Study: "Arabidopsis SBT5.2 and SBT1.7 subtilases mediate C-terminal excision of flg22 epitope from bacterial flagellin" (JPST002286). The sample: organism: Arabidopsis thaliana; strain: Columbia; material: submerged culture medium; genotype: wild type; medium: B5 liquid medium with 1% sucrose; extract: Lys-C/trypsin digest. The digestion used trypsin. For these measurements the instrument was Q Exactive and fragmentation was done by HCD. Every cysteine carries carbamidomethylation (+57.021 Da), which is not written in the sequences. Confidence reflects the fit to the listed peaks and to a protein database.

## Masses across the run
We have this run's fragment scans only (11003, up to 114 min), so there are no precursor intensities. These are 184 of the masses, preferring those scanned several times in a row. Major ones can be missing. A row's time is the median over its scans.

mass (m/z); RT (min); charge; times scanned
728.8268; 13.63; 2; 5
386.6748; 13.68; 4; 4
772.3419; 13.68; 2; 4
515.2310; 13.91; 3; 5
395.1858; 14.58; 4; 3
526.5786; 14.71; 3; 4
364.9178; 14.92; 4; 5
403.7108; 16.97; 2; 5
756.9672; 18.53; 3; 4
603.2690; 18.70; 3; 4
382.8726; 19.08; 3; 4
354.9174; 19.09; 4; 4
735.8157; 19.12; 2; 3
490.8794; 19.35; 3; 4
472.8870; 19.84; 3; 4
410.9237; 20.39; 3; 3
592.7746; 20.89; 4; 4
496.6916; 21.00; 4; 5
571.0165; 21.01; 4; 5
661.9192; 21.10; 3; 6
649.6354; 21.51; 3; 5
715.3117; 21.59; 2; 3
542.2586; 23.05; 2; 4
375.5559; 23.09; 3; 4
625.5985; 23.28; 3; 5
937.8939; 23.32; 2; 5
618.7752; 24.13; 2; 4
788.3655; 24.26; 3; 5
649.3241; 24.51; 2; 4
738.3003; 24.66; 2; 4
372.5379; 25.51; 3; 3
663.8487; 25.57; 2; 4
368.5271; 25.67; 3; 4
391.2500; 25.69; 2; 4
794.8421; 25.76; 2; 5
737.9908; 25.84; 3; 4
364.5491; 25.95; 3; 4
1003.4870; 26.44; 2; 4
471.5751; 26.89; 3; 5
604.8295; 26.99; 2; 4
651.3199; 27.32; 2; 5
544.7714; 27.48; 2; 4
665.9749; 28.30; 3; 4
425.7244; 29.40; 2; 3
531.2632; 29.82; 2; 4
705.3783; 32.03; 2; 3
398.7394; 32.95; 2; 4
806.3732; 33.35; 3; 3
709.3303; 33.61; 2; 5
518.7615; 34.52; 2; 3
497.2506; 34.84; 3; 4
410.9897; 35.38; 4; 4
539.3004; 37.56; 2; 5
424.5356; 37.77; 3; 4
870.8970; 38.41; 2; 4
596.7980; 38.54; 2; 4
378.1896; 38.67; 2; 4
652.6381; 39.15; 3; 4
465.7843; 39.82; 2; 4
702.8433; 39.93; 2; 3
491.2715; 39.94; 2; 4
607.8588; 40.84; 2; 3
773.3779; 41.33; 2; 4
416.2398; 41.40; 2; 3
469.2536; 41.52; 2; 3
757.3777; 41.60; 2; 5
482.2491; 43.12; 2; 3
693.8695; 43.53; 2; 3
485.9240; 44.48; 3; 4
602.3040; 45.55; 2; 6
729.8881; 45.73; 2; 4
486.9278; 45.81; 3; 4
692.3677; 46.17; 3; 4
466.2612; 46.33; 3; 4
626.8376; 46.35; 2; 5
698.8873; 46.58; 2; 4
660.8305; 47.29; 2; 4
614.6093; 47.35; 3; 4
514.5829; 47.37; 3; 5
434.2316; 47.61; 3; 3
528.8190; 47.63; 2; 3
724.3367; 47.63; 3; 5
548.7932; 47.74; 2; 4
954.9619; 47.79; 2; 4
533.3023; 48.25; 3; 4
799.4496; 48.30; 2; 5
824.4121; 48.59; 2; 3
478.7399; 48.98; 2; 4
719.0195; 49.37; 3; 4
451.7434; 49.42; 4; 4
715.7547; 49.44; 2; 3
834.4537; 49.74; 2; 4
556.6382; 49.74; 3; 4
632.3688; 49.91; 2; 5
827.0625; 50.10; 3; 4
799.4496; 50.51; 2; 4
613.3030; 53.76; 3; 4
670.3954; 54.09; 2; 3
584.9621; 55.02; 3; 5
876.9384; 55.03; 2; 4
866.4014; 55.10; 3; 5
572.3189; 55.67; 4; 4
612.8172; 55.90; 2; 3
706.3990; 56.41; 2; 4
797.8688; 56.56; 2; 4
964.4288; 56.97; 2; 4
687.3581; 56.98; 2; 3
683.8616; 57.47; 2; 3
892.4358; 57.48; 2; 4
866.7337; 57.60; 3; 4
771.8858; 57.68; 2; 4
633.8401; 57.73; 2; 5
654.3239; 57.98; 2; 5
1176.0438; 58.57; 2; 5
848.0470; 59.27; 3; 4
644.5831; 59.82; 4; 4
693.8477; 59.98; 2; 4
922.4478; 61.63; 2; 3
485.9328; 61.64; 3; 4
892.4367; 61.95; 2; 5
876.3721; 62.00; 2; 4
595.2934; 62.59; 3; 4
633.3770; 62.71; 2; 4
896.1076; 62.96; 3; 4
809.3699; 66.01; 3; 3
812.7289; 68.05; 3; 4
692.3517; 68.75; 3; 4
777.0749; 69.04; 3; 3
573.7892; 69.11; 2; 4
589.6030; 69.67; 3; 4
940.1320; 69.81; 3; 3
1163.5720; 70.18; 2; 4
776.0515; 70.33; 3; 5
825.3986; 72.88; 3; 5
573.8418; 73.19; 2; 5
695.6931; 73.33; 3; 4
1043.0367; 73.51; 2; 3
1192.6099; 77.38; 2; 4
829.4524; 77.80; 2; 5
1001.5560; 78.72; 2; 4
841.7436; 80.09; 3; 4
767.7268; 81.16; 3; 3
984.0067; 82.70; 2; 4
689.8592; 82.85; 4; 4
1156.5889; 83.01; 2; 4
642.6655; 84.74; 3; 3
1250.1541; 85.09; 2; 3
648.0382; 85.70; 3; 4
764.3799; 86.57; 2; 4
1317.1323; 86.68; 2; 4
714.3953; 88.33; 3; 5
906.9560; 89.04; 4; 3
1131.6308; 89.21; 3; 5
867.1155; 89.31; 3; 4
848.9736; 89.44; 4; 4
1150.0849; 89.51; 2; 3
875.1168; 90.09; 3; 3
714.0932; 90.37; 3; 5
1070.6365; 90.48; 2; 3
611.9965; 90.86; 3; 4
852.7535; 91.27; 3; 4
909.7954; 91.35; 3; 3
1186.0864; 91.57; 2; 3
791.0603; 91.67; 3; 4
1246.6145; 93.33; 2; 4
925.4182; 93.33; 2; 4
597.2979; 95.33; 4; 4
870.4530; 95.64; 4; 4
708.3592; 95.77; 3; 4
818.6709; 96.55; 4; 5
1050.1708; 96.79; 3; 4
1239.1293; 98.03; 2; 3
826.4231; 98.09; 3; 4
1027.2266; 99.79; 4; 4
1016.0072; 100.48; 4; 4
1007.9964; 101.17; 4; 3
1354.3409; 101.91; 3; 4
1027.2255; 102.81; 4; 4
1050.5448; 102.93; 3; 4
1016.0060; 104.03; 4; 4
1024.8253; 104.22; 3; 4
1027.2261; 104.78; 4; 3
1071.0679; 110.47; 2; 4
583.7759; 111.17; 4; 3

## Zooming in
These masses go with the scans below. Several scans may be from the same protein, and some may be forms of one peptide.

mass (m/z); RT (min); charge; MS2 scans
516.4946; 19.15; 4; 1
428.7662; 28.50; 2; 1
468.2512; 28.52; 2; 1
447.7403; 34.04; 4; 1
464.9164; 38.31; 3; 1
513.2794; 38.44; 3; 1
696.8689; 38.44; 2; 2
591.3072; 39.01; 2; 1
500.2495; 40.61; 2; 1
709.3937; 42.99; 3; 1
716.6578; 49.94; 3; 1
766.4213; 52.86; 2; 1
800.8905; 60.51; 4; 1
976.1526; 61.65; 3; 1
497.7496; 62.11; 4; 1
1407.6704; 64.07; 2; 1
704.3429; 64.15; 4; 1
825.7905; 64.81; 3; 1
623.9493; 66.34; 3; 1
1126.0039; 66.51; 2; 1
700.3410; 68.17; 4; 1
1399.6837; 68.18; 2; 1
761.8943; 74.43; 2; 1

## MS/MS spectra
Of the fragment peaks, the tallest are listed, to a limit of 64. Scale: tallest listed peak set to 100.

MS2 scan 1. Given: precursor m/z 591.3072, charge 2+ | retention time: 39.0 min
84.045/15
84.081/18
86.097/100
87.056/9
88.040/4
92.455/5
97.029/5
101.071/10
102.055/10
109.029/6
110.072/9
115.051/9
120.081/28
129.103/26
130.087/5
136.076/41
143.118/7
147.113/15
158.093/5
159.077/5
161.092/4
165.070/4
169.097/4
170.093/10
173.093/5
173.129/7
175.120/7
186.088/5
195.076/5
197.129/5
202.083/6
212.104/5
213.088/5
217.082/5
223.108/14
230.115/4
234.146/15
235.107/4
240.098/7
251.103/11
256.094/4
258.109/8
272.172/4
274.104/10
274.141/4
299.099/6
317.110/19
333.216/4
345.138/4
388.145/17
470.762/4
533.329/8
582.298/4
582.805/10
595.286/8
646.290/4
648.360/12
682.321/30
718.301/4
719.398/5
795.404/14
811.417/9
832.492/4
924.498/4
Proposed peptide: QELYDSLVSK, probability 99%
Source protein: Aspartate aminotransferase, chloroplastic (ASP5, P46248, Arabidopsis thaliana)
Interpreted peaks: 84.05: imm E-H2O, 84.08: imm K-NH3, 86.10: imm L/I, 88.04: imm D, 101.07: a_1, 102.06: imm E, 129.10: y_1-H2O, 130.09: y_1-NH3, 136.08: imm Y, 147.11: y_1, 230.12: a_2, 234.15: y_2, 240.10: b_2-H2O, 258.11: b_2, 333.22: y_3, 533.33: y_5, 582.30: parent-H2O^2, 648.36: y_6, 718.30: b_6-H2O, 811.42: y_7, 924.50: y_8

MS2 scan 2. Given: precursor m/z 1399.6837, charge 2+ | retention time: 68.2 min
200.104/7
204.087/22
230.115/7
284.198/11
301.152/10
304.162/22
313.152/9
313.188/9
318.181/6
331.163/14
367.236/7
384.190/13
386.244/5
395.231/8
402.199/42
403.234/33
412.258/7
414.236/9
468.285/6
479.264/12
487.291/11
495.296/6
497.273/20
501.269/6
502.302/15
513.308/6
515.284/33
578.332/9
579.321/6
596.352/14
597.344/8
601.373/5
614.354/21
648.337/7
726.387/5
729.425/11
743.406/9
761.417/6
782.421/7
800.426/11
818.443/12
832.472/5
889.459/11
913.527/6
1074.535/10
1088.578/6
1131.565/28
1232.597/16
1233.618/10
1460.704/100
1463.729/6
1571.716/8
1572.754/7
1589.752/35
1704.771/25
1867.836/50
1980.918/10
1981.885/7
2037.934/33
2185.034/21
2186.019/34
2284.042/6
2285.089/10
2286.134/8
Proposed peptide: TTQALVFGIYDEPMTGGQCNLVVER, probability 99%
Source protein: Profilin-2 (PRF2, Q42418, Arabidopsis thaliana)
Interpreted peaks: 200.10: internal QA, 230.12: internal TQ, 284.20: internal ALV, 301.15: internal TQA, 304.16: y_2, 313.15: b_3-H2O, 313.19: internal QAL, 318.18: internal FGI, 331.16: b_3, 384.19: b_4-H2O, 402.20: b_4, 403.23: y_3, 412.26: internal QALV, 414.24: internal TQAL, 487.29: a_5, 497.27: b_5-H2O, 502.30: y_4, 515.28: b_5, 596.35: b_6-H2O, 614.35: b_6, 729.43: y_6, 743.41: b_7-H2O, 761.42: b_7, 800.43: b_8-H2O, 818.44: b_8, 889.46: y_7, 913.53: b_9-H2O, 1074.54: y_9, 1131.57: y_10, 1232.60: y_11, 1460.70: y_13, 1571.72: y_14-H2O, 1589.75: y_14, 1704.77: y_15, 1867.84: y_16, 1980.92: y_17, 2037.93: y_18, 2185.03: y_19, 2284.04: y_20

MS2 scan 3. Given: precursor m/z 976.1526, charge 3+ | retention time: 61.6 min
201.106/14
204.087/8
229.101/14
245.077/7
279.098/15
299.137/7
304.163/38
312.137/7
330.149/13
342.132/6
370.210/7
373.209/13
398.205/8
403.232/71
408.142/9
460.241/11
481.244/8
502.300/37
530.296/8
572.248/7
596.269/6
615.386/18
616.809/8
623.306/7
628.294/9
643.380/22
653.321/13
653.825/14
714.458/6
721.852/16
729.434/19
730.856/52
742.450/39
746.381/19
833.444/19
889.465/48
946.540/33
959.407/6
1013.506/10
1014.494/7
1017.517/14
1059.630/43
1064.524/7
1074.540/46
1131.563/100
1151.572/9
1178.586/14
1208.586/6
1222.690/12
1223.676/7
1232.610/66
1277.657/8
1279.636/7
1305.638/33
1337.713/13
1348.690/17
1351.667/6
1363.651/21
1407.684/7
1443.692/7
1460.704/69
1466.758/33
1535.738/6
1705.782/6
Relative to scan 2, the neutral mass is about 128.08 Da heavier. The peaks in common include scan 2's y_3, y_4, y_6, y_7, y_9, y_10, y_11 and y_13. Shifted by that mass: that scan's b_5 to 643.38 (b_6 here), b_6 to 742.45 (b_7 here), b_8 to 946.54 (b_9 here).
Proposed peptide: KTTQALVFGIYDEPMTGGQCNLVVER, probability 99%
Source protein: Profilin-2 (PRF2, Q42418, Arabidopsis thaliana)
Interpreted peaks: 201.11: internal PM-CO, 229.10: internal PM, 245.08: internal DE, 279.10: internal YD, 304.16: y_2, 312.14: internal PMT-H2O, 330.15: internal PMT, 342.13: internal DEP, 403.23: y_3, 408.14: internal YDE, 481.24: internal FGIY, 502.30: y_4, 530.30: b_5, 572.25: internal PMTGGQ, 615.39: y_5, 616.81: y_11^2, 643.38: b_6, 714.46: a_7, 721.85: y_13-H2O^2, 729.43: y_6, 730.86: y_13^2, 742.45: b_7, 889.47: y_7, 946.54: b_9, 1017.52: y_8, 1059.63: b_10, 1074.54: y_9, 1131.56: y_10, 1222.69: b_11, 1232.61: y_11, 1337.71: b_12, 1363.65: y_12, 1460.70: y_13, 1466.76: b_13

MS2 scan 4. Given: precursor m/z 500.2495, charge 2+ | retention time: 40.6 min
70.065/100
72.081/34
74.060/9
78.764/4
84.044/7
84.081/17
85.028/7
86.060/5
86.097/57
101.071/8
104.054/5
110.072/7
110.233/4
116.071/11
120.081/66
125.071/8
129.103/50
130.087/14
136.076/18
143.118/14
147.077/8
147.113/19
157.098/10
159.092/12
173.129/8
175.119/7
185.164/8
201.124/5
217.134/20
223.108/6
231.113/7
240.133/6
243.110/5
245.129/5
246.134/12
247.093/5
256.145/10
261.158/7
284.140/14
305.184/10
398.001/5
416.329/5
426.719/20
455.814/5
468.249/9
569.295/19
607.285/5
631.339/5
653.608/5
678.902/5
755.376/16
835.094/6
Proposed peptide: FPWTYSAK, probability 99%
Source protein: (S)-ureidoglycine aminohydrolase cupin domain-containing protein (AXX17_At4g11540, A0A178V5V4, Arabidopsis thaliana)
Interpreted peaks: 70.07: imm P, 74.06: imm T, 84.08: imm K-NH3, 120.08: imm F, 129.10: y_1-H2O, 130.09: y_1-NH3, 136.08: imm Y, 147.11: y_1, 159.09: imm W, 201.12: y_2-NH3, 217.13: a_2, 245.13: b_2, 256.15: internal PW-CO, 284.14: internal PW, 305.18: y_3, 426.72: y_7^2, 468.25: y_4, 569.30: y_5, 755.38: y_6

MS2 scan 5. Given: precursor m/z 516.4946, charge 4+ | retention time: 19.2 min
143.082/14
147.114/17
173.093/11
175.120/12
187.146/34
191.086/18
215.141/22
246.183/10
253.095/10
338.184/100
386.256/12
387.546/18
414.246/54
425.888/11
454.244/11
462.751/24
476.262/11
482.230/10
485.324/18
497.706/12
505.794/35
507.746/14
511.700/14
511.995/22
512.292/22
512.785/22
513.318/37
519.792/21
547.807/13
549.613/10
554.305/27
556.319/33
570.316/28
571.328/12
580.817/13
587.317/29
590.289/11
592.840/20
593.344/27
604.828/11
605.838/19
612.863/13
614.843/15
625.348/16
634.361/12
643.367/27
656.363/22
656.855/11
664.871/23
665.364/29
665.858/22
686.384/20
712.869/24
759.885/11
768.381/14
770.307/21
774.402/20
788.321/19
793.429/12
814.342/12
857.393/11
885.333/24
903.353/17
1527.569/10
Proposed peptide: EESRGNDDHVTTIRDYR, probability 90%
Source protein: 14-3-3-like protein GF14 phi (GRF4, P46077, Arabidopsis thaliana)
Interpreted peaks: 175.12: y_1, 338.18: y_2, 387.55: y_9^3, 425.89: y_10^3, 462.75: y_7^2, 511.70: b_9-H2O^2, 512.00: parent-H2O^4, 512.29: y_8^2, 580.82: y_9^2, 770.31: b_7-H2O, 788.32: b_7, 885.33: b_8-H2O, 903.35: b_8

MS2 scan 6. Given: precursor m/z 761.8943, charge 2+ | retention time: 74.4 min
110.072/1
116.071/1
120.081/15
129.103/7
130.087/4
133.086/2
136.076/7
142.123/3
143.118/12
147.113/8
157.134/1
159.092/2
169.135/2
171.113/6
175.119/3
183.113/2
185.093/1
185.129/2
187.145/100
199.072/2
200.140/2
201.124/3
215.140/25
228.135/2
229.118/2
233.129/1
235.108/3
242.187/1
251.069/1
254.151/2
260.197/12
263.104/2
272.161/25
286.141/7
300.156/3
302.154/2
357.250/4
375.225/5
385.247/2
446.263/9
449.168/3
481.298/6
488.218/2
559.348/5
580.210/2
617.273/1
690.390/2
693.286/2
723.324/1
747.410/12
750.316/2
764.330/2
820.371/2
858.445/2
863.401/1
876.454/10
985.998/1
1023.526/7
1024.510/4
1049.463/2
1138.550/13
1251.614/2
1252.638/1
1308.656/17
Proposed peptide: TIGLDFEGMIADIK, probability 99%
Source protein: Aspartate aminotransferase, chloroplastic (ASP5, P46248, Arabidopsis thaliana)
Interpreted peaks: 120.08: imm F, 129.10: y_1-H2O, 130.09: y_1-NH3, 143.12: internal IG-CO, 147.11: y_1, 157.13: internal IA-CO, 171.11: internal IG, 185.13: internal IA, 187.15: a_2, 201.12: internal LD-CO, 215.14: b_2, 229.12: internal LD, 235.11: internal DF-CO, 242.19: y_2-H2O, 254.15: b_3-H2O, 260.20: y_2, 263.10: internal DF, 272.16: b_3, 286.14: internal GLD, 300.16: internal IAD, 302.15: internal GMI, 357.25: a_4, 375.23: y_3, 385.25: b_4, 446.26: y_4, 449.17: internal DFEG, 559.35: y_5, 690.39: y_6, 747.41: y_7, 858.45: y_8-H2O, 876.45: y_8, 1023.53: y_9, 1138.55: y_10, 1308.66: y_12

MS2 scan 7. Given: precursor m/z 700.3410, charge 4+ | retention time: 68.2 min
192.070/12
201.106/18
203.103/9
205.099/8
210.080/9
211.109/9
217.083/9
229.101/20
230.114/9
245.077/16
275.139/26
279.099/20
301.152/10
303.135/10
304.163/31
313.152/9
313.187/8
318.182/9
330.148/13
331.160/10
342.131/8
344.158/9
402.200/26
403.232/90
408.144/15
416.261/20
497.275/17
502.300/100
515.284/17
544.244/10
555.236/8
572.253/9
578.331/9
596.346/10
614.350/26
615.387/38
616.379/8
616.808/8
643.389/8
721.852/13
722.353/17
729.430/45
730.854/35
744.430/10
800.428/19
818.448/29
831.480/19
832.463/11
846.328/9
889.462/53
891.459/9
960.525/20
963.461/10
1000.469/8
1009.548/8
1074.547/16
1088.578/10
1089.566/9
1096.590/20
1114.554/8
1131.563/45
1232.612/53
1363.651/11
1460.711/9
Same neutral mass as scan 2, in a different charge state and at about the same time. The peaks in common include that scan's y_3, y_4, y_6, y_7, y_9, y_10, y_11 and y_13.
Proposed peptide: TTQALVFGIYDEPMTGGQCNLVVER, probability 99%
Source protein: Profilin-2 (PRF2, Q42418, Arabidopsis thaliana)
Interpreted peaks: 201.11: internal PM-CO, 203.10: b_2, 205.10: internal FG, 217.08: internal DE-CO, 229.10: internal PM, 230.11: internal TQ, 245.08: internal DE, 279.10: internal YD, 301.15: internal TQA, 304.16: y_2, 313.15: b_3-H2O, 313.19: internal QAL, 318.18: internal FGI, 330.15: internal PMT, 331.16: b_3, 342.13: internal DEP, 344.16: internal TGGQ, 402.20: b_4, 403.23: y_3, 408.14: internal YDE, 497.28: b_5-H2O, 502.30: y_4, 515.28: b_5, 572.25: internal PMTGGQ, 596.35: b_6-H2O, 614.35: b_6, 615.39: y_5, 616.81: y_11^2, 721.85: y_13-H2O^2, 722.35: y_13-NH3^2, 729.43: y_6, 730.85: y_13^2, 800.43: b_8-H2O, 818.45: b_8, 889.46: y_7, 1074.55: y_9, 1131.56: y_10, 1232.61: y_11, 1363.65: y_12, 1460.71: y_13

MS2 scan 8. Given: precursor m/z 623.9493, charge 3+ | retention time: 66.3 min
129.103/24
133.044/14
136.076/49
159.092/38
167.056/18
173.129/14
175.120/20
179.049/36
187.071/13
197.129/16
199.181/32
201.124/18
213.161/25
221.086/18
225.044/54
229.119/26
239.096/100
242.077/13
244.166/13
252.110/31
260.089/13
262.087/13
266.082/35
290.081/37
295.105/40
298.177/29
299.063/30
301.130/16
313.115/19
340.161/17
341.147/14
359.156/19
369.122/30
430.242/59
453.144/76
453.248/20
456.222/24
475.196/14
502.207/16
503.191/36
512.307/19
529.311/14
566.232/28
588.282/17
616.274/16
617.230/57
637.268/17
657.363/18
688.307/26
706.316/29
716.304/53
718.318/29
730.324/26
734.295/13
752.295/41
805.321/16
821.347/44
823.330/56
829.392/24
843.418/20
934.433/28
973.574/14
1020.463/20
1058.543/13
Proposed peptide: CEYLADAIIDSYHNVS, probability 99%
Source protein: Aspartate aminotransferase, chloroplastic (ASP5, P46248, Arabidopsis thaliana)
Interpreted peaks: 133.04: a_1, 136.08: imm Y, 262.09: a_2, 290.08: b_2, 453.14: b_3, 456.22: y_4, 502.21: internal SYHN, 503.19: internal DSYH, 566.23: b_4, 637.27: b_5, 688.31: y_6-H2O, 706.32: y_6, 734.30: b_6-H2O, 752.30: b_6, 805.32: b_7-H2O, 821.35: y_7, 823.33: b_7, 934.43: y_8

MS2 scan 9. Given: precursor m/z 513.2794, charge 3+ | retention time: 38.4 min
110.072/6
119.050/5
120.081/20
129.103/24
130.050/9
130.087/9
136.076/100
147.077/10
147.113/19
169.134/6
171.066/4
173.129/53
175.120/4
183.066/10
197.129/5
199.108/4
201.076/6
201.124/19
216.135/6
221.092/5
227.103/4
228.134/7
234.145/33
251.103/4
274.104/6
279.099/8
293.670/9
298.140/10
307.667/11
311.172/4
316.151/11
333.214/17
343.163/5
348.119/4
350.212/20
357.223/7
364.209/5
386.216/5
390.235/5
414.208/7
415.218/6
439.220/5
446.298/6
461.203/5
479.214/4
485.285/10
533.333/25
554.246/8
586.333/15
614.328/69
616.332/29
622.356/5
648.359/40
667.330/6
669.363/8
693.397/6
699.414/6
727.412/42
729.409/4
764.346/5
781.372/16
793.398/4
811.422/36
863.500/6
Against scan 1, the neutral mass is about 356.22 Da heavier. Shared peaks include scan 1's y_1, y_2, y_3, y_5, y_6 and y_7. Shifted by that mass: scan 1's b_2 to 614.33 (b_5 here).
Proposed peptide: TVRQELYDSLVSK, probability 99%
Source protein: Aspartate aminotransferase, chloroplastic (ASP5, P46248, Arabidopsis thaliana)
Interpreted peaks: 129.10: y_1-H2O, 130.09: y_1-NH3, 136.08: imm Y, 147.11: y_1, 173.13: a_2, 201.12: b_2, 216.14: y_2-H2O, 234.15: y_2, 251.10: internal YD-CO, 279.10: internal YD, 298.14: internal DSL-H2O, 307.67: b_5^2, 316.15: internal DSL, 333.21: y_3, 357.22: b_3, 364.21: b_6^2, 414.21: internal RQE, 415.22: internal DSLV, 446.30: y_4, 479.21: internal LYDS, 485.29: b_4, 533.33: y_5, 586.33: a_5, 614.33: b_5, 648.36: y_6, 669.36: y_11^2, 699.41: a_6, 727.41: b_6, 811.42: y_7

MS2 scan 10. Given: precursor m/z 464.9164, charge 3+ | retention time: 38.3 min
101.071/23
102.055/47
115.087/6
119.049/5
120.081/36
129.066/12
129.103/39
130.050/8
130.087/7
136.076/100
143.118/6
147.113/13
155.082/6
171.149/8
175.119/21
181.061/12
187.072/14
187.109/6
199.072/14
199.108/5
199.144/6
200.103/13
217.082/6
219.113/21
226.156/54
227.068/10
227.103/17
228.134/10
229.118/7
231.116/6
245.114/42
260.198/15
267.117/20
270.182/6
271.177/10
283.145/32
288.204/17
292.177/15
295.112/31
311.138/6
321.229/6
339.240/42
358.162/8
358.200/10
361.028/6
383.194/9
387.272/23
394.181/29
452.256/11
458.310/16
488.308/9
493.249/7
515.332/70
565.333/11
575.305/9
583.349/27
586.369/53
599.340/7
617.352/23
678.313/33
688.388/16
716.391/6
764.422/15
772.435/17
Proposed peptide: YMVVQGEAGAVIR, probability 99%
Source protein: Profilin-2 (PRF2, Q42418, Arabidopsis thaliana)
Interpreted peaks: 101.07: imm Q, 102.06: imm E, 136.08: imm Y, 175.12: y_1, 200.10: internal AGA, 228.13: internal GAV, 267.12: a_2, 271.18: y_2-NH3, 288.20: y_2, 295.11: b_2, 387.27: y_3, 394.18: b_3, 458.31: y_4, 493.25: b_4, 515.33: y_5, 586.37: y_6, 772.44: y_8

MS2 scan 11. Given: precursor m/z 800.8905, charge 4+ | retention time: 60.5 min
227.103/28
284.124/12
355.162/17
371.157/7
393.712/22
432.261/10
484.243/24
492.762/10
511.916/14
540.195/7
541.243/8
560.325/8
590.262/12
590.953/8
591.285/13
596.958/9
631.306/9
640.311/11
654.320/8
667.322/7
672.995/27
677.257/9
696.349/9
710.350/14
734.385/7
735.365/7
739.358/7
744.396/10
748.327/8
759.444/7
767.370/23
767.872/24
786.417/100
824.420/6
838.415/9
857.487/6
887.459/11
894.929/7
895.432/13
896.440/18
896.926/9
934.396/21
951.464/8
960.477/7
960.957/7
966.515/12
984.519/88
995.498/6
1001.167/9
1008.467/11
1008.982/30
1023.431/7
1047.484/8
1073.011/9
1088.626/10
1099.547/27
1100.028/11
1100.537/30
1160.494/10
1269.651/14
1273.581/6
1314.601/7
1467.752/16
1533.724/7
Proposed peptide: EAPEGSFILLHGCAHNPTGIDPTPEQWVK, probability 90%
Source protein: Aspartate aminotransferase, chloroplastic (ASP5, P46248, Arabidopsis thaliana)
Interpreted peaks: 284.12: internal PEG, 355.16: internal PEQ, 371.16: internal PEGS, 393.71: y_6^2, 432.26: y_3, 484.24: y_8-NH3^2, 492.76: y_8^2, 541.24: internal PEQW, 560.33: y_4, 631.31: internal PEGSFI, 640.31: internal PEQWV, 734.39: y_13^2, 786.42: y_6, 887.46: y_7, 966.52: y_8-H2O, 984.52: y_8, 1099.55: y_9, 1100.03: b_21-H2O^2, 1100.54: b_21-H2O^2 13C, 1269.65: y_11, 1467.75: y_13

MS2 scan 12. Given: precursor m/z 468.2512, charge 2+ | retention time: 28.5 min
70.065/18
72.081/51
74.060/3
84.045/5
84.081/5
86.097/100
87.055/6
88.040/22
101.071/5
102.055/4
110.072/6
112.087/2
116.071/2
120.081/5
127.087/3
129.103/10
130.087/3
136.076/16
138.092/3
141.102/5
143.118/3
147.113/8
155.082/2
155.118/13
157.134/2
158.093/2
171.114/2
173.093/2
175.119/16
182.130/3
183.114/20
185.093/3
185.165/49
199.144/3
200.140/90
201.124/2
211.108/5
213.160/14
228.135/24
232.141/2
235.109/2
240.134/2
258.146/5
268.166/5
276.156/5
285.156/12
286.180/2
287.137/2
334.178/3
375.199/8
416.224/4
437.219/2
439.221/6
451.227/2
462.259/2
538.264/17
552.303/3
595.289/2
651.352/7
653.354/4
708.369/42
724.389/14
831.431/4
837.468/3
Proposed peptide: NLGLYAER, probability 99%
Source protein: Aspartate aminotransferase, chloroplastic (ASP5, P46248, Arabidopsis thaliana)
Interpreted peaks: 84.05: imm E-H2O, 86.10: imm L/I, 87.06: a_1, 102.06: imm E, 112.09: imm R-NH3, 136.08: imm Y, 143.12: internal LG-CO, 158.09: y_1-NH3, 171.11: internal LG, 175.12: y_1, 200.14: a_2, 211.11: b_2-NH3, 228.14: b_2, 235.11: internal YA, 285.16: b_3, 287.14: y_2-NH3, 334.18: internal GLY, 375.20: y_3, 538.26: y_4, 651.35: y_5, 708.37: y_6
Likely interfering peptide: VLATLYEK/2 at m/z 468.77, with 147.11: y_1, 213.16: b_2, 276.16: y_2, 439.22: y_3, 552.30: y_4, 653.35: y_5, 724.39: y_6

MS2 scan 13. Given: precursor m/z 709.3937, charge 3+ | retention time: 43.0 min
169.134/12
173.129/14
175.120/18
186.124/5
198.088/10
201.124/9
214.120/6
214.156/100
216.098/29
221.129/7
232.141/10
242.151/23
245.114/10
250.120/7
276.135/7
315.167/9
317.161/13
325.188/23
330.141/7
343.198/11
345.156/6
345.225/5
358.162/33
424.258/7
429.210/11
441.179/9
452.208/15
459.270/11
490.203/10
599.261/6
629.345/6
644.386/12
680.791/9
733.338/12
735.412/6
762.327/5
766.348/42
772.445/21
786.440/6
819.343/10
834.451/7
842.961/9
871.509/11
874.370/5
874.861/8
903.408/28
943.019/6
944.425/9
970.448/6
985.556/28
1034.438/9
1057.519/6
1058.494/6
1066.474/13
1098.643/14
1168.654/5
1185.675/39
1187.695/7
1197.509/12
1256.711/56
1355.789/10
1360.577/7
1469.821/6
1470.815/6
Proposed peptide: QIQASIAQTLRRQSEALGR, probability 55%
Source protein: E3 ubiquitin-protein ligase RING1a (LOC104235944, A0A1U7XB44, Nicotiana sylvestris), if the peptide is right
Interpreted peaks: 175.12: y_1, 214.16: a_2, 232.14: y_2, 242.15: b_2, 325.19: internal QTL-H2O, 343.20: internal QTL, 345.23: y_3, 943.02: y_17^2, 1168.65: y_10-NH3, 1185.68: y_10
Likely interfering peptide: GGTFQNYYMYHGGTNFDR/3 at m/z 709.97, with 216.10: b_3, 766.35: y_7, 903.41: y_8, 1066.47: y_9, 1197.51: y_10, 1360.58: y_11

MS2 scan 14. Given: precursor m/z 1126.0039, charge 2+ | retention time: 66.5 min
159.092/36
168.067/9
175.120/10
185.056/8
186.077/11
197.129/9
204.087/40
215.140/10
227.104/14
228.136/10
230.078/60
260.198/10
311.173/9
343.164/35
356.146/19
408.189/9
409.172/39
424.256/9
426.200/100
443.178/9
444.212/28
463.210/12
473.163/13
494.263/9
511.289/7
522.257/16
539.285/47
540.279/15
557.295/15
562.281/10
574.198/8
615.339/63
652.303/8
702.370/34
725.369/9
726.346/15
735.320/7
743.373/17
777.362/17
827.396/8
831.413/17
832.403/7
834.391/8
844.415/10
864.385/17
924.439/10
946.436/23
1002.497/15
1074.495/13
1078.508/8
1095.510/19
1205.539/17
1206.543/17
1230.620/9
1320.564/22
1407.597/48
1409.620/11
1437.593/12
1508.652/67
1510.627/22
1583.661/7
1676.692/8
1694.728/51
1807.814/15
Proposed peptide: DNLTLWTSDMQDESPEEIK, probability 99%
Source protein: 14-3-3-like protein GF14 phi (GRF4, P46077, Arabidopsis thaliana)
Interpreted peaks: 159.09: imm W, 197.13: internal LT-H2O, 215.14: internal LT, 227.10: internal PE, 228.14: internal NL, 230.08: b_2, 260.20: y_2, 343.16: b_3, 356.15: internal PEE, 426.20: b_4-H2O, 443.18: internal ESPE, 444.21: b_4, 539.29: b_5-H2O, 557.30: b_5, 615.34: y_5, 702.37: y_6, 725.37: b_6-H2O, 726.35: b_6-NH3, 743.37: b_6, 827.40: b_7-NH3, 831.41: y_7, 844.42: b_7, 946.44: y_8, 1074.50: y_9, 1205.54: y_10, 1206.54: y_10 13C, 1320.56: y_11, 1407.60: y_12, 1508.65: y_13, 1694.73: y_14, 1807.81: y_15

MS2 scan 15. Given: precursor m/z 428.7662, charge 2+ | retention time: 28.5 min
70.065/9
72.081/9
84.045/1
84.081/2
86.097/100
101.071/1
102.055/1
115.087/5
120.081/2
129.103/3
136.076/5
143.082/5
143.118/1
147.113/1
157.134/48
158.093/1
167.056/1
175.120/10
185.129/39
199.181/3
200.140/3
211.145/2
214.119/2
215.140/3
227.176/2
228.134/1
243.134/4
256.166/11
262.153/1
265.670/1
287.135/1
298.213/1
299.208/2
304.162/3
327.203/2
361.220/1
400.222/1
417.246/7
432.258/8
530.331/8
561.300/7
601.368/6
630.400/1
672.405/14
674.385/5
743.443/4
Proposed peptide: LAAALIER, probability 75%; or IAAALIER, probability 25%
Source protein: Aspartate aminotransferase, chloroplastic (ASP5, P46248, Arabidopsis thaliana)
Interpreted peaks (best match): 84.05: imm E-H2O, 86.10: imm L/I, 102.06: imm E, 115.09: internal AA-CO, 143.08: internal AA, 157.13: a_2, 158.09: y_1-NH3, 175.12: y_1, 185.13: b_2, 199.18: internal LI-CO, 214.12: internal AAA, 215.14: internal IE-CO, 227.18: internal LI, 243.13: internal IE, 256.17: b_3, 265.67: y_4^2, 287.14: y_2-NH3, 298.21: internal ALI, 299.21: a_4, 304.16: y_2, 327.20: b_4, 400.22: y_3-NH3, 417.25: y_3, 530.33: y_4, 601.37: y_5, 672.41: y_6, 743.44: y_7

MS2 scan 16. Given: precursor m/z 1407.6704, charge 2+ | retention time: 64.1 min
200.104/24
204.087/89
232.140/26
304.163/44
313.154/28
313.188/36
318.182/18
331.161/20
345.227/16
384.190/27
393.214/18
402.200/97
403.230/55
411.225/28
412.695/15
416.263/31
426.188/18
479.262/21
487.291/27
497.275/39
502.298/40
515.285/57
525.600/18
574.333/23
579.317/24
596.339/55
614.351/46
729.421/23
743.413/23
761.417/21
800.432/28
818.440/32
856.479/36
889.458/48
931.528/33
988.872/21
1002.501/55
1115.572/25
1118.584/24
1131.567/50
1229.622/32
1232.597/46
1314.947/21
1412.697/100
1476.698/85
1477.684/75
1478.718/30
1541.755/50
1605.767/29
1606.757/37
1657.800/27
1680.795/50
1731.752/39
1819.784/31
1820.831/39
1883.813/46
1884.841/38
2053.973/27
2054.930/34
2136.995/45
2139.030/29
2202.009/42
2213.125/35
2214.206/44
Compared with scan 2, the neutral mass is about 15.97 Da heavier. Shared peaks include scan 2's b_8, y_2, y_3, y_4, y_6, y_7, y_10 and y_11. Shifted by that mass: scan 2's y_13 to 1476.70, y_16 to 1883.81.
Proposed peptide: TTQALVFGIYDEPM[Oxidation]TGGQCNLVVER, probability 99%
Source protein: Profilin-2 (PRF2, Q42418, Arabidopsis thaliana)
Interpreted peaks: 200.10: internal QA, 304.16: y_2, 313.15: b_3-H2O, 313.19: internal QAL, 318.18: internal FGI, 331.16: b_3, 384.19: b_4-H2O, 402.20: b_4, 403.23: y_3, 487.29: a_5, 497.28: b_5-H2O, 502.30: y_4, 515.29: b_5, 596.34: b_6-H2O, 614.35: b_6, 729.42: y_6, 743.41: b_7-H2O, 761.42: b_7, 800.43: b_8-H2O, 818.44: b_8, 889.46: y_7, 931.53: b_9, 1131.57: y_10, 1232.60: y_11, 1412.70: y_13-CH4SO, 1476.70: y_13, 1605.77: y_14, 1606.76: y_14 13C, 1883.81: y_16, 2137.00: y_19-CH4SO

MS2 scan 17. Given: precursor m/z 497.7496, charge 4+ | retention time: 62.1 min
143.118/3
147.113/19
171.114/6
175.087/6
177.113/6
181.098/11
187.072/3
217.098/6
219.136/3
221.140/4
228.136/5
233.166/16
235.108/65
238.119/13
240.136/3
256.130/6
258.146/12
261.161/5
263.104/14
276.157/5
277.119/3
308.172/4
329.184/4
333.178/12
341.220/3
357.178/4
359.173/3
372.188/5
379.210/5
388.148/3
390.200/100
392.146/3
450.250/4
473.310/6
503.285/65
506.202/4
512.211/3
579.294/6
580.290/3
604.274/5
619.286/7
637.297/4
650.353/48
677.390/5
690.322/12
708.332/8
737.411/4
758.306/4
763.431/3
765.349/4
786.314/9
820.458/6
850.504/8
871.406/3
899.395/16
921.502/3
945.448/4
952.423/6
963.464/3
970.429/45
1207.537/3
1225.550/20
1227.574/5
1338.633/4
Proposed peptide: DFEEAGHLAPTGLFLGGEK, probability 99%
Source protein: Profilin-2 (PRF2, Q42418, Arabidopsis thaliana)
Interpreted peaks: 143.12: internal GL-CO, 147.11: y_1, 171.11: internal GL, 187.07: internal GE, 228.14: internal LGG, 233.17: internal LF-CO, 235.11: a_2, 238.12: internal PTG-H2O, 256.13: internal PTG, 258.15: y_2-H2O, 261.16: internal LF, 263.10: b_2, 276.16: y_2, 277.12: internal FE, 308.17: internal GHL, 333.18: y_3, 357.18: internal LGGE, 372.19: y_4-H2O, 379.21: internal AGHL, 390.20: y_4, 392.15: b_3, 503.29: y_5, 604.27: b_12-H2O^2, 650.35: y_6, 763.43: y_7, 786.31: b_7, 820.46: y_8, 899.40: b_8, 921.50: y_9, 952.42: b_9-H2O, 970.43: b_9, 1207.54: b_12-H2O, 1225.55: b_12, 1338.63: b_13

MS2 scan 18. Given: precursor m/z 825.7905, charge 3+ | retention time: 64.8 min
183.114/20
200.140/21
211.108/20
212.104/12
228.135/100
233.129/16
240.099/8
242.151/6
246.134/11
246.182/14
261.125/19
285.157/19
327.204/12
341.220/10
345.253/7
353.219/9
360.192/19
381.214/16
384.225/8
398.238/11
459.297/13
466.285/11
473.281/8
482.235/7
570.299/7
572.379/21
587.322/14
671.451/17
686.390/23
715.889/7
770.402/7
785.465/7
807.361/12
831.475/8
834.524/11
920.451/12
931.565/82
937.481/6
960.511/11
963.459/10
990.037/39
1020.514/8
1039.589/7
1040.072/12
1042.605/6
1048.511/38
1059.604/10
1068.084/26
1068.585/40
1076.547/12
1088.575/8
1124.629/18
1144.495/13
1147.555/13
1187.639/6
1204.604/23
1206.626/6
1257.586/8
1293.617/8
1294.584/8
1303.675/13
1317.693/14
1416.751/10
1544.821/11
Proposed peptide: LNLGVGAYRTEELQPYVLNVVK, probability 99%
Source protein: Aspartate aminotransferase, chloroplastic (ASP5, P46248, Arabidopsis thaliana)
Interpreted peaks: 200.14: a_2, 211.11: b_2-NH3, 228.14: b_2, 233.13: internal PY-CO, 242.15: internal LQ, 246.18: y_2, 261.13: internal PY, 285.16: internal NLG, 327.20: internal VLN, 341.22: b_3, 345.25: y_3, 360.19: internal PYV, 381.21: b_4-NH3, 384.23: internal NLGV, 398.24: b_4, 459.30: y_4, 466.29: y_8^2, 473.28: internal PYVL, 572.38: y_5, 587.32: internal PYVLN, 671.45: y_6, 686.39: internal PYVLNV, 715.89: y_12^2, 834.52: y_7, 931.57: y_8, 990.04: y_17^2, 1042.61: y_9-NH3, 1059.60: y_9, 1068.08: y_19^2, 1068.59: y_19^2 13C, 1124.63: y_20^2, 1303.68: b_12, 1416.75: b_13, 1544.82: b_14

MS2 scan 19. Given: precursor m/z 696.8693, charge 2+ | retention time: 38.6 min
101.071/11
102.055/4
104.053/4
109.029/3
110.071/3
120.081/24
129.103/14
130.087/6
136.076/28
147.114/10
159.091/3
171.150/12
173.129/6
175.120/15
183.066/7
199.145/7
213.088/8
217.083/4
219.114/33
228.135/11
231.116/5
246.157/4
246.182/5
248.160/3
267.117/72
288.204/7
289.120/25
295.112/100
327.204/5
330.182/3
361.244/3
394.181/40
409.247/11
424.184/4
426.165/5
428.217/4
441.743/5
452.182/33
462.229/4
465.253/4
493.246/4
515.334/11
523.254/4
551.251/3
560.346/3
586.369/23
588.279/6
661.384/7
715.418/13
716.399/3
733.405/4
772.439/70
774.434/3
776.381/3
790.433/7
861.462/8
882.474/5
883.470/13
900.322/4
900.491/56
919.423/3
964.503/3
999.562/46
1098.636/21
Same neutral mass as scan 10, at another charge and at about the same time. Shared peaks include scan 10's b_2, b_3, b_4, y_1, y_2, y_5, y_6 and y_8.
Proposed peptide: YMVVQGEAGAVIR, probability 99%
Source protein: Profilin-2 (PRF2, Q42418, Arabidopsis thaliana)
Interpreted peaks: 101.07: imm Q, 102.06: imm E, 104.05: imm M, 136.08: imm Y, 171.15: internal VV-CO, 175.12: y_1, 199.15: internal VV, 228.14: internal VQ, 231.12: internal MV, 267.12: a_2, 288.20: y_2, 295.11: b_2, 327.20: internal VVQ, 394.18: b_3, 441.74: y_9-H2O^2, 465.25: a_4, 493.25: b_4, 515.33: y_5, 586.37: y_6, 715.42: y_7, 772.44: y_8, 882.47: y_9-H2O, 883.47: y_9-NH3, 900.49: y_9, 999.56: y_10, 1098.64: y_11

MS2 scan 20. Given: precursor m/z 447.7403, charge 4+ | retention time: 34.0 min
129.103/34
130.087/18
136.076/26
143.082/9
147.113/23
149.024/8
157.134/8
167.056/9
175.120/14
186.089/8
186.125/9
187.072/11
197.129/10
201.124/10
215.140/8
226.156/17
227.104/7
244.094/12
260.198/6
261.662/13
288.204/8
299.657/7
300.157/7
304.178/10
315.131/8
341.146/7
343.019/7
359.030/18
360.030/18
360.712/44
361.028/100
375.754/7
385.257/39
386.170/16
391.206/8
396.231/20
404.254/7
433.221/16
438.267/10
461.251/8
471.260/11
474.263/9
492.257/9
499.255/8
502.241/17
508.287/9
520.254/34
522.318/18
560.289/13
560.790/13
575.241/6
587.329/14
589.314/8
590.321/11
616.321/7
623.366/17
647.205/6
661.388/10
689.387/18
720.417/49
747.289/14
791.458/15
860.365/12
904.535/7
Proposed peptide: AAQDIANAELAPTHPIR, probability 99%
Source protein: 14-3-3-like protein GF14 phi (GRF4, P46077, Arabidopsis thaliana) (or a close relative)
Interpreted peaks: 143.08: b_2, 175.12: y_1, 261.66: y_4^2, 288.20: y_2, 300.16: internal DIA, 315.13: internal AQD, 360.71: y_6^2, 385.26: y_3, 386.17: b_4, 396.23: y_7^2, 433.22: internal PTHP, 471.26: a_5, 499.26: b_5, 508.29: y_9-H2O^2, 522.32: y_4, 623.37: y_5, 720.42: y_6, 791.46: y_7, 904.54: y_8

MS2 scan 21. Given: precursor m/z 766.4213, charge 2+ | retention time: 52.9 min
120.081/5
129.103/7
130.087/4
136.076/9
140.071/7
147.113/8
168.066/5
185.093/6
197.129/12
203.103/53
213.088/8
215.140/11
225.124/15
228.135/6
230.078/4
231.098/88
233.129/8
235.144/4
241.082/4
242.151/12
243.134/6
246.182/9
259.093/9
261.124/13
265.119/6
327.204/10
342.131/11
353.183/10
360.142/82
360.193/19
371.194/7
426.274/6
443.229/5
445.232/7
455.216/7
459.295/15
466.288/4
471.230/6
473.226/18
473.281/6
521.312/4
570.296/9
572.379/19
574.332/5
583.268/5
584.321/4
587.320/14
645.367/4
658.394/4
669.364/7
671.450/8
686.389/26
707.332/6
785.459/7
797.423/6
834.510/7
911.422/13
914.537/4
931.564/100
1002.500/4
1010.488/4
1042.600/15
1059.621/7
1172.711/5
Relative to scan 18, this peptide measures about 943.52 Da lighter. Recurring here: that scan's y_2, y_4, y_5, y_6, y_7, y_8, y_8^2 and y_9. Moved by the same mass: scan 18's b_13 to 473.23 (b_4 here).
Proposed peptide: TEELQPYVLNVVK, probability 99%
Source protein: Aspartate aminotransferase, chloroplastic (ASP5, P46248, Arabidopsis thaliana)
Interpreted peaks: 129.10: y_1-H2O, 130.09: y_1-NH3, 136.08: imm Y, 147.11: y_1, 203.10: a_2, 213.09: b_2-H2O, 215.14: internal EL-CO, 225.12: internal EL-H2O, 228.14: internal LN, 231.10: b_2, 233.13: internal PY-CO, 241.08: internal EE-H2O, 242.15: internal LQ, 243.13: internal EL, 246.18: y_2, 259.09: internal EE, 261.12: internal PY, 327.20: internal VLN, 342.13: b_3-H2O, 353.18: internal ELQ-H2O, 360.14: b_3, 360.19: internal PYV, 371.19: internal ELQ, 426.27: internal VLNV, 445.23: a_4, 455.22: b_4-H2O, 459.30: y_4, 466.29: y_8^2, 473.23: b_4, 473.28: internal PYVL, 572.38: y_5, 587.32: internal PYVLN, 671.45: y_6, 686.39: internal PYVLNV, 834.51: y_7, 914.54: y_8-NH3, 931.56: y_8, 1042.60: y_9-NH3, 1059.62: y_9, 1172.71: y_10

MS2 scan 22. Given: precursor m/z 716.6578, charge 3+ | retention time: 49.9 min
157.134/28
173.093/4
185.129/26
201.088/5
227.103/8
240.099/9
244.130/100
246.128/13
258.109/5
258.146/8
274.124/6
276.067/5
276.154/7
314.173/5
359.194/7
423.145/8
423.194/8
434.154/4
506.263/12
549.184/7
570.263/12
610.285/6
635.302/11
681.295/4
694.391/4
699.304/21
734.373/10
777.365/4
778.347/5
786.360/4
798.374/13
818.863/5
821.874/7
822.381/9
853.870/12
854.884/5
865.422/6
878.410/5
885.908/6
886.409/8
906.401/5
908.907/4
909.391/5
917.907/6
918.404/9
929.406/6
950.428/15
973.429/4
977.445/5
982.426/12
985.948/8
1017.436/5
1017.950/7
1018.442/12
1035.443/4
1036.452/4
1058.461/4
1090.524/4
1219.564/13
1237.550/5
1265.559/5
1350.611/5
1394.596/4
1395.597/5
Proposed peptide: LAEQAERYEEMVEFM[Oxidation]EK, probability 99%
Source protein: 14-3-3-like protein GF14 phi (GRF4, P46077, Arabidopsis thaliana) (or a close relative)
Interpreted peaks: 157.13: a_2, 185.13: b_2, 258.15: y_2-H2O, 276.15: y_2, 314.17: b_3, 359.19: y_3-CH4SO, 423.19: y_3, 506.26: y_4-CH4SO, 570.26: y_4, 610.29: b_10^2, 681.30: y_5-H2O, 699.30: y_5, 734.37: y_6-CH4SO, 798.37: y_6, 821.87: y_13-CH4SO^2, 822.38: y_13-CH4SO^2 13C, 853.87: y_13^2, 854.88: b_14-NH3^2, 865.42: y_7-CH4SO, 885.91: y_14-CH4SO^2, 886.41: y_14-CH4SO^2 13C, 908.91: y_14-H2O^2, 909.39: y_14-NH3^2, 917.91: y_14^2, 918.40: y_14^2 13C, 929.41: y_7, 950.43: y_15-CH4SO^2, 973.43: y_15-H2O^2, 982.43: y_15^2, 985.95: y_16-CH4SO^2, 1017.95: y_16^2, 1018.44: y_16^2 13C, 1058.46: y_8, 1090.52: b_9, 1219.56: b_10, 1350.61: b_11

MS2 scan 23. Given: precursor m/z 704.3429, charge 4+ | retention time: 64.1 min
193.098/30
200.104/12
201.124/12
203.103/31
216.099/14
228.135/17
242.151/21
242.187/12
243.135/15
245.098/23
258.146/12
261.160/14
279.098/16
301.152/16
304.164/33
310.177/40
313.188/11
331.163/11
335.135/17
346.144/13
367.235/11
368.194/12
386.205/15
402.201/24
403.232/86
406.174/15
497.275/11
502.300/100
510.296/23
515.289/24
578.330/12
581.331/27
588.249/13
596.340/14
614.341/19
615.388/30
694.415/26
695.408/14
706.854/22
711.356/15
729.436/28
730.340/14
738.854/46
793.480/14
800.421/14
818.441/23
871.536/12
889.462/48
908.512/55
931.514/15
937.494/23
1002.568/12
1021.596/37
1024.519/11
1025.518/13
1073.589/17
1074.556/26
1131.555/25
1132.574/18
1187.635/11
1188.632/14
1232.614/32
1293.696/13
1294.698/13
Same neutral mass as scan 16, in a different charge state and at about the same time. Recurring here: that scan's b_9, y_2, y_3, y_4, y_6, y_7, y_10 and y_11.
Proposed peptide: TTQALVFGIYDEPM[Oxidation]TGGQCNLVVER, probability 99%
Source protein: Profilin-2 (PRF2, Q42418, Arabidopsis thaliana)
Interpreted peaks: 200.10: internal QA, 203.10: b_2, 216.10: internal TGG, 228.14: internal NL, 243.14: y_4-NH3^2, 245.10: internal PM[Oxidation], 279.10: internal YD, 301.15: internal TQA, 304.16: y_2, 313.19: internal QAL, 331.16: b_3, 346.14: internal PM[Oxidation]T, 386.21: y_3-NH3, 402.20: b_4, 403.23: y_3, 497.28: b_5-H2O, 502.30: y_4, 515.29: b_5, 588.25: internal PM[Oxidation]TGGQ, 596.34: b_6-H2O, 614.34: b_6, 615.39: y_5, 706.85: y_13-CH4SO^2, 729.44: y_6, 730.34: y_13-NH3^2, 738.85: y_13^2, 800.42: b_8-H2O, 818.44: b_8, 889.46: y_7, 931.51: b_9, 1074.56: y_9, 1131.56: y_10, 1232.61: y_11

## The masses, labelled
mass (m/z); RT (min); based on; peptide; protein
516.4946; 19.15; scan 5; EESRGNDDHVTTIRDYR; GRF4
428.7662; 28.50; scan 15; LAAALIER (I or L uncertain); ASP5
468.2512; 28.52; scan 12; NLGLYAER; ASP5
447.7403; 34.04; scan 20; AAQDIANAELAPTHPIR; GRF4 (or a close relative)
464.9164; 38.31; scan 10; YMVVQGEAGAVIR; PRF2
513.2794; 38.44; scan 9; TVRQELYDSLVSK; ASP5
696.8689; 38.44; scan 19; YMVVQGEAGAVIR; PRF2
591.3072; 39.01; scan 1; QELYDSLVSK; ASP5
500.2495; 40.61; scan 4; FPWTYSAK; (S)-ureidoglycine aminohydrolase cupin domain-containing protein (A0A178V5V4)
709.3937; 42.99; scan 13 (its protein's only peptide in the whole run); QIQASIAQTLRRQSEALGR (uncertain); E3 ubiquitin-protein ligase RING1a (A0A1U7XB44), if the peptide is right (rests on one peptide)
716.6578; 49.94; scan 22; LAEQAERYEEMVEFM[Oxidation]EK; GRF4 (or a close relative)
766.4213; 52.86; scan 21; TEELQPYVLNVVK; ASP5
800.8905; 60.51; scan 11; EAPEGSFILLHGCAHNPTGIDPTPEQWVK; ASP5
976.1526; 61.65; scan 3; KTTQALVFGIYDEPMTGGQCNLVVER; PRF2
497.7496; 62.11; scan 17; DFEEAGHLAPTGLFLGGEK; PRF2
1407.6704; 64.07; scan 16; TTQALVFGIYDEPM[Oxidation]TGGQCNLVVER; PRF2
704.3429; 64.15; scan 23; TTQALVFGIYDEPM[Oxidation]TGGQCNLVVER; PRF2
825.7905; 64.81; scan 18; LNLGVGAYRTEELQPYVLNVVK; ASP5
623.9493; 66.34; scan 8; CEYLADAIIDSYHNVS; ASP5
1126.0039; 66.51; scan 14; DNLTLWTSDMQDESPEEIK; GRF4
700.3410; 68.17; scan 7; TTQALVFGIYDEPMTGGQCNLVVER; PRF2
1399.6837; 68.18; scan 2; TTQALVFGIYDEPMTGGQCNLVVER; PRF2
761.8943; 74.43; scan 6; TIGLDFEGMIADIK; ASP5

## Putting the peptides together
- Scans 1, 6, 8, 9, 11, 12, 15, 18 and 21: 9 peptides of Aspartate aminotransferase, chloroplastic (ASP5, P46248, Arabidopsis thaliana). These scans cover residues 80-101, 160-167, 205-247, 299-306, 372-384 and 438-453 of its 453 residues.
- Scans 2, 3, 7, 10, 16, 17, 19 and 23: 4 peptides of Profilin-2 (PRF2, Q42418, Arabidopsis thaliana). These scans cover residues 53-84 and 96-121 of its 131 residues.
- Scans 5, 14, 20 and 22: 4 peptides of 14-3-3-like protein GF14 phi (GRF4, P46077, Arabidopsis thaliana). These scans cover residues 20-36, 79-95, 163-179 and 235-253 of its 267 residues. 2 of the peptides could also come from a close relative.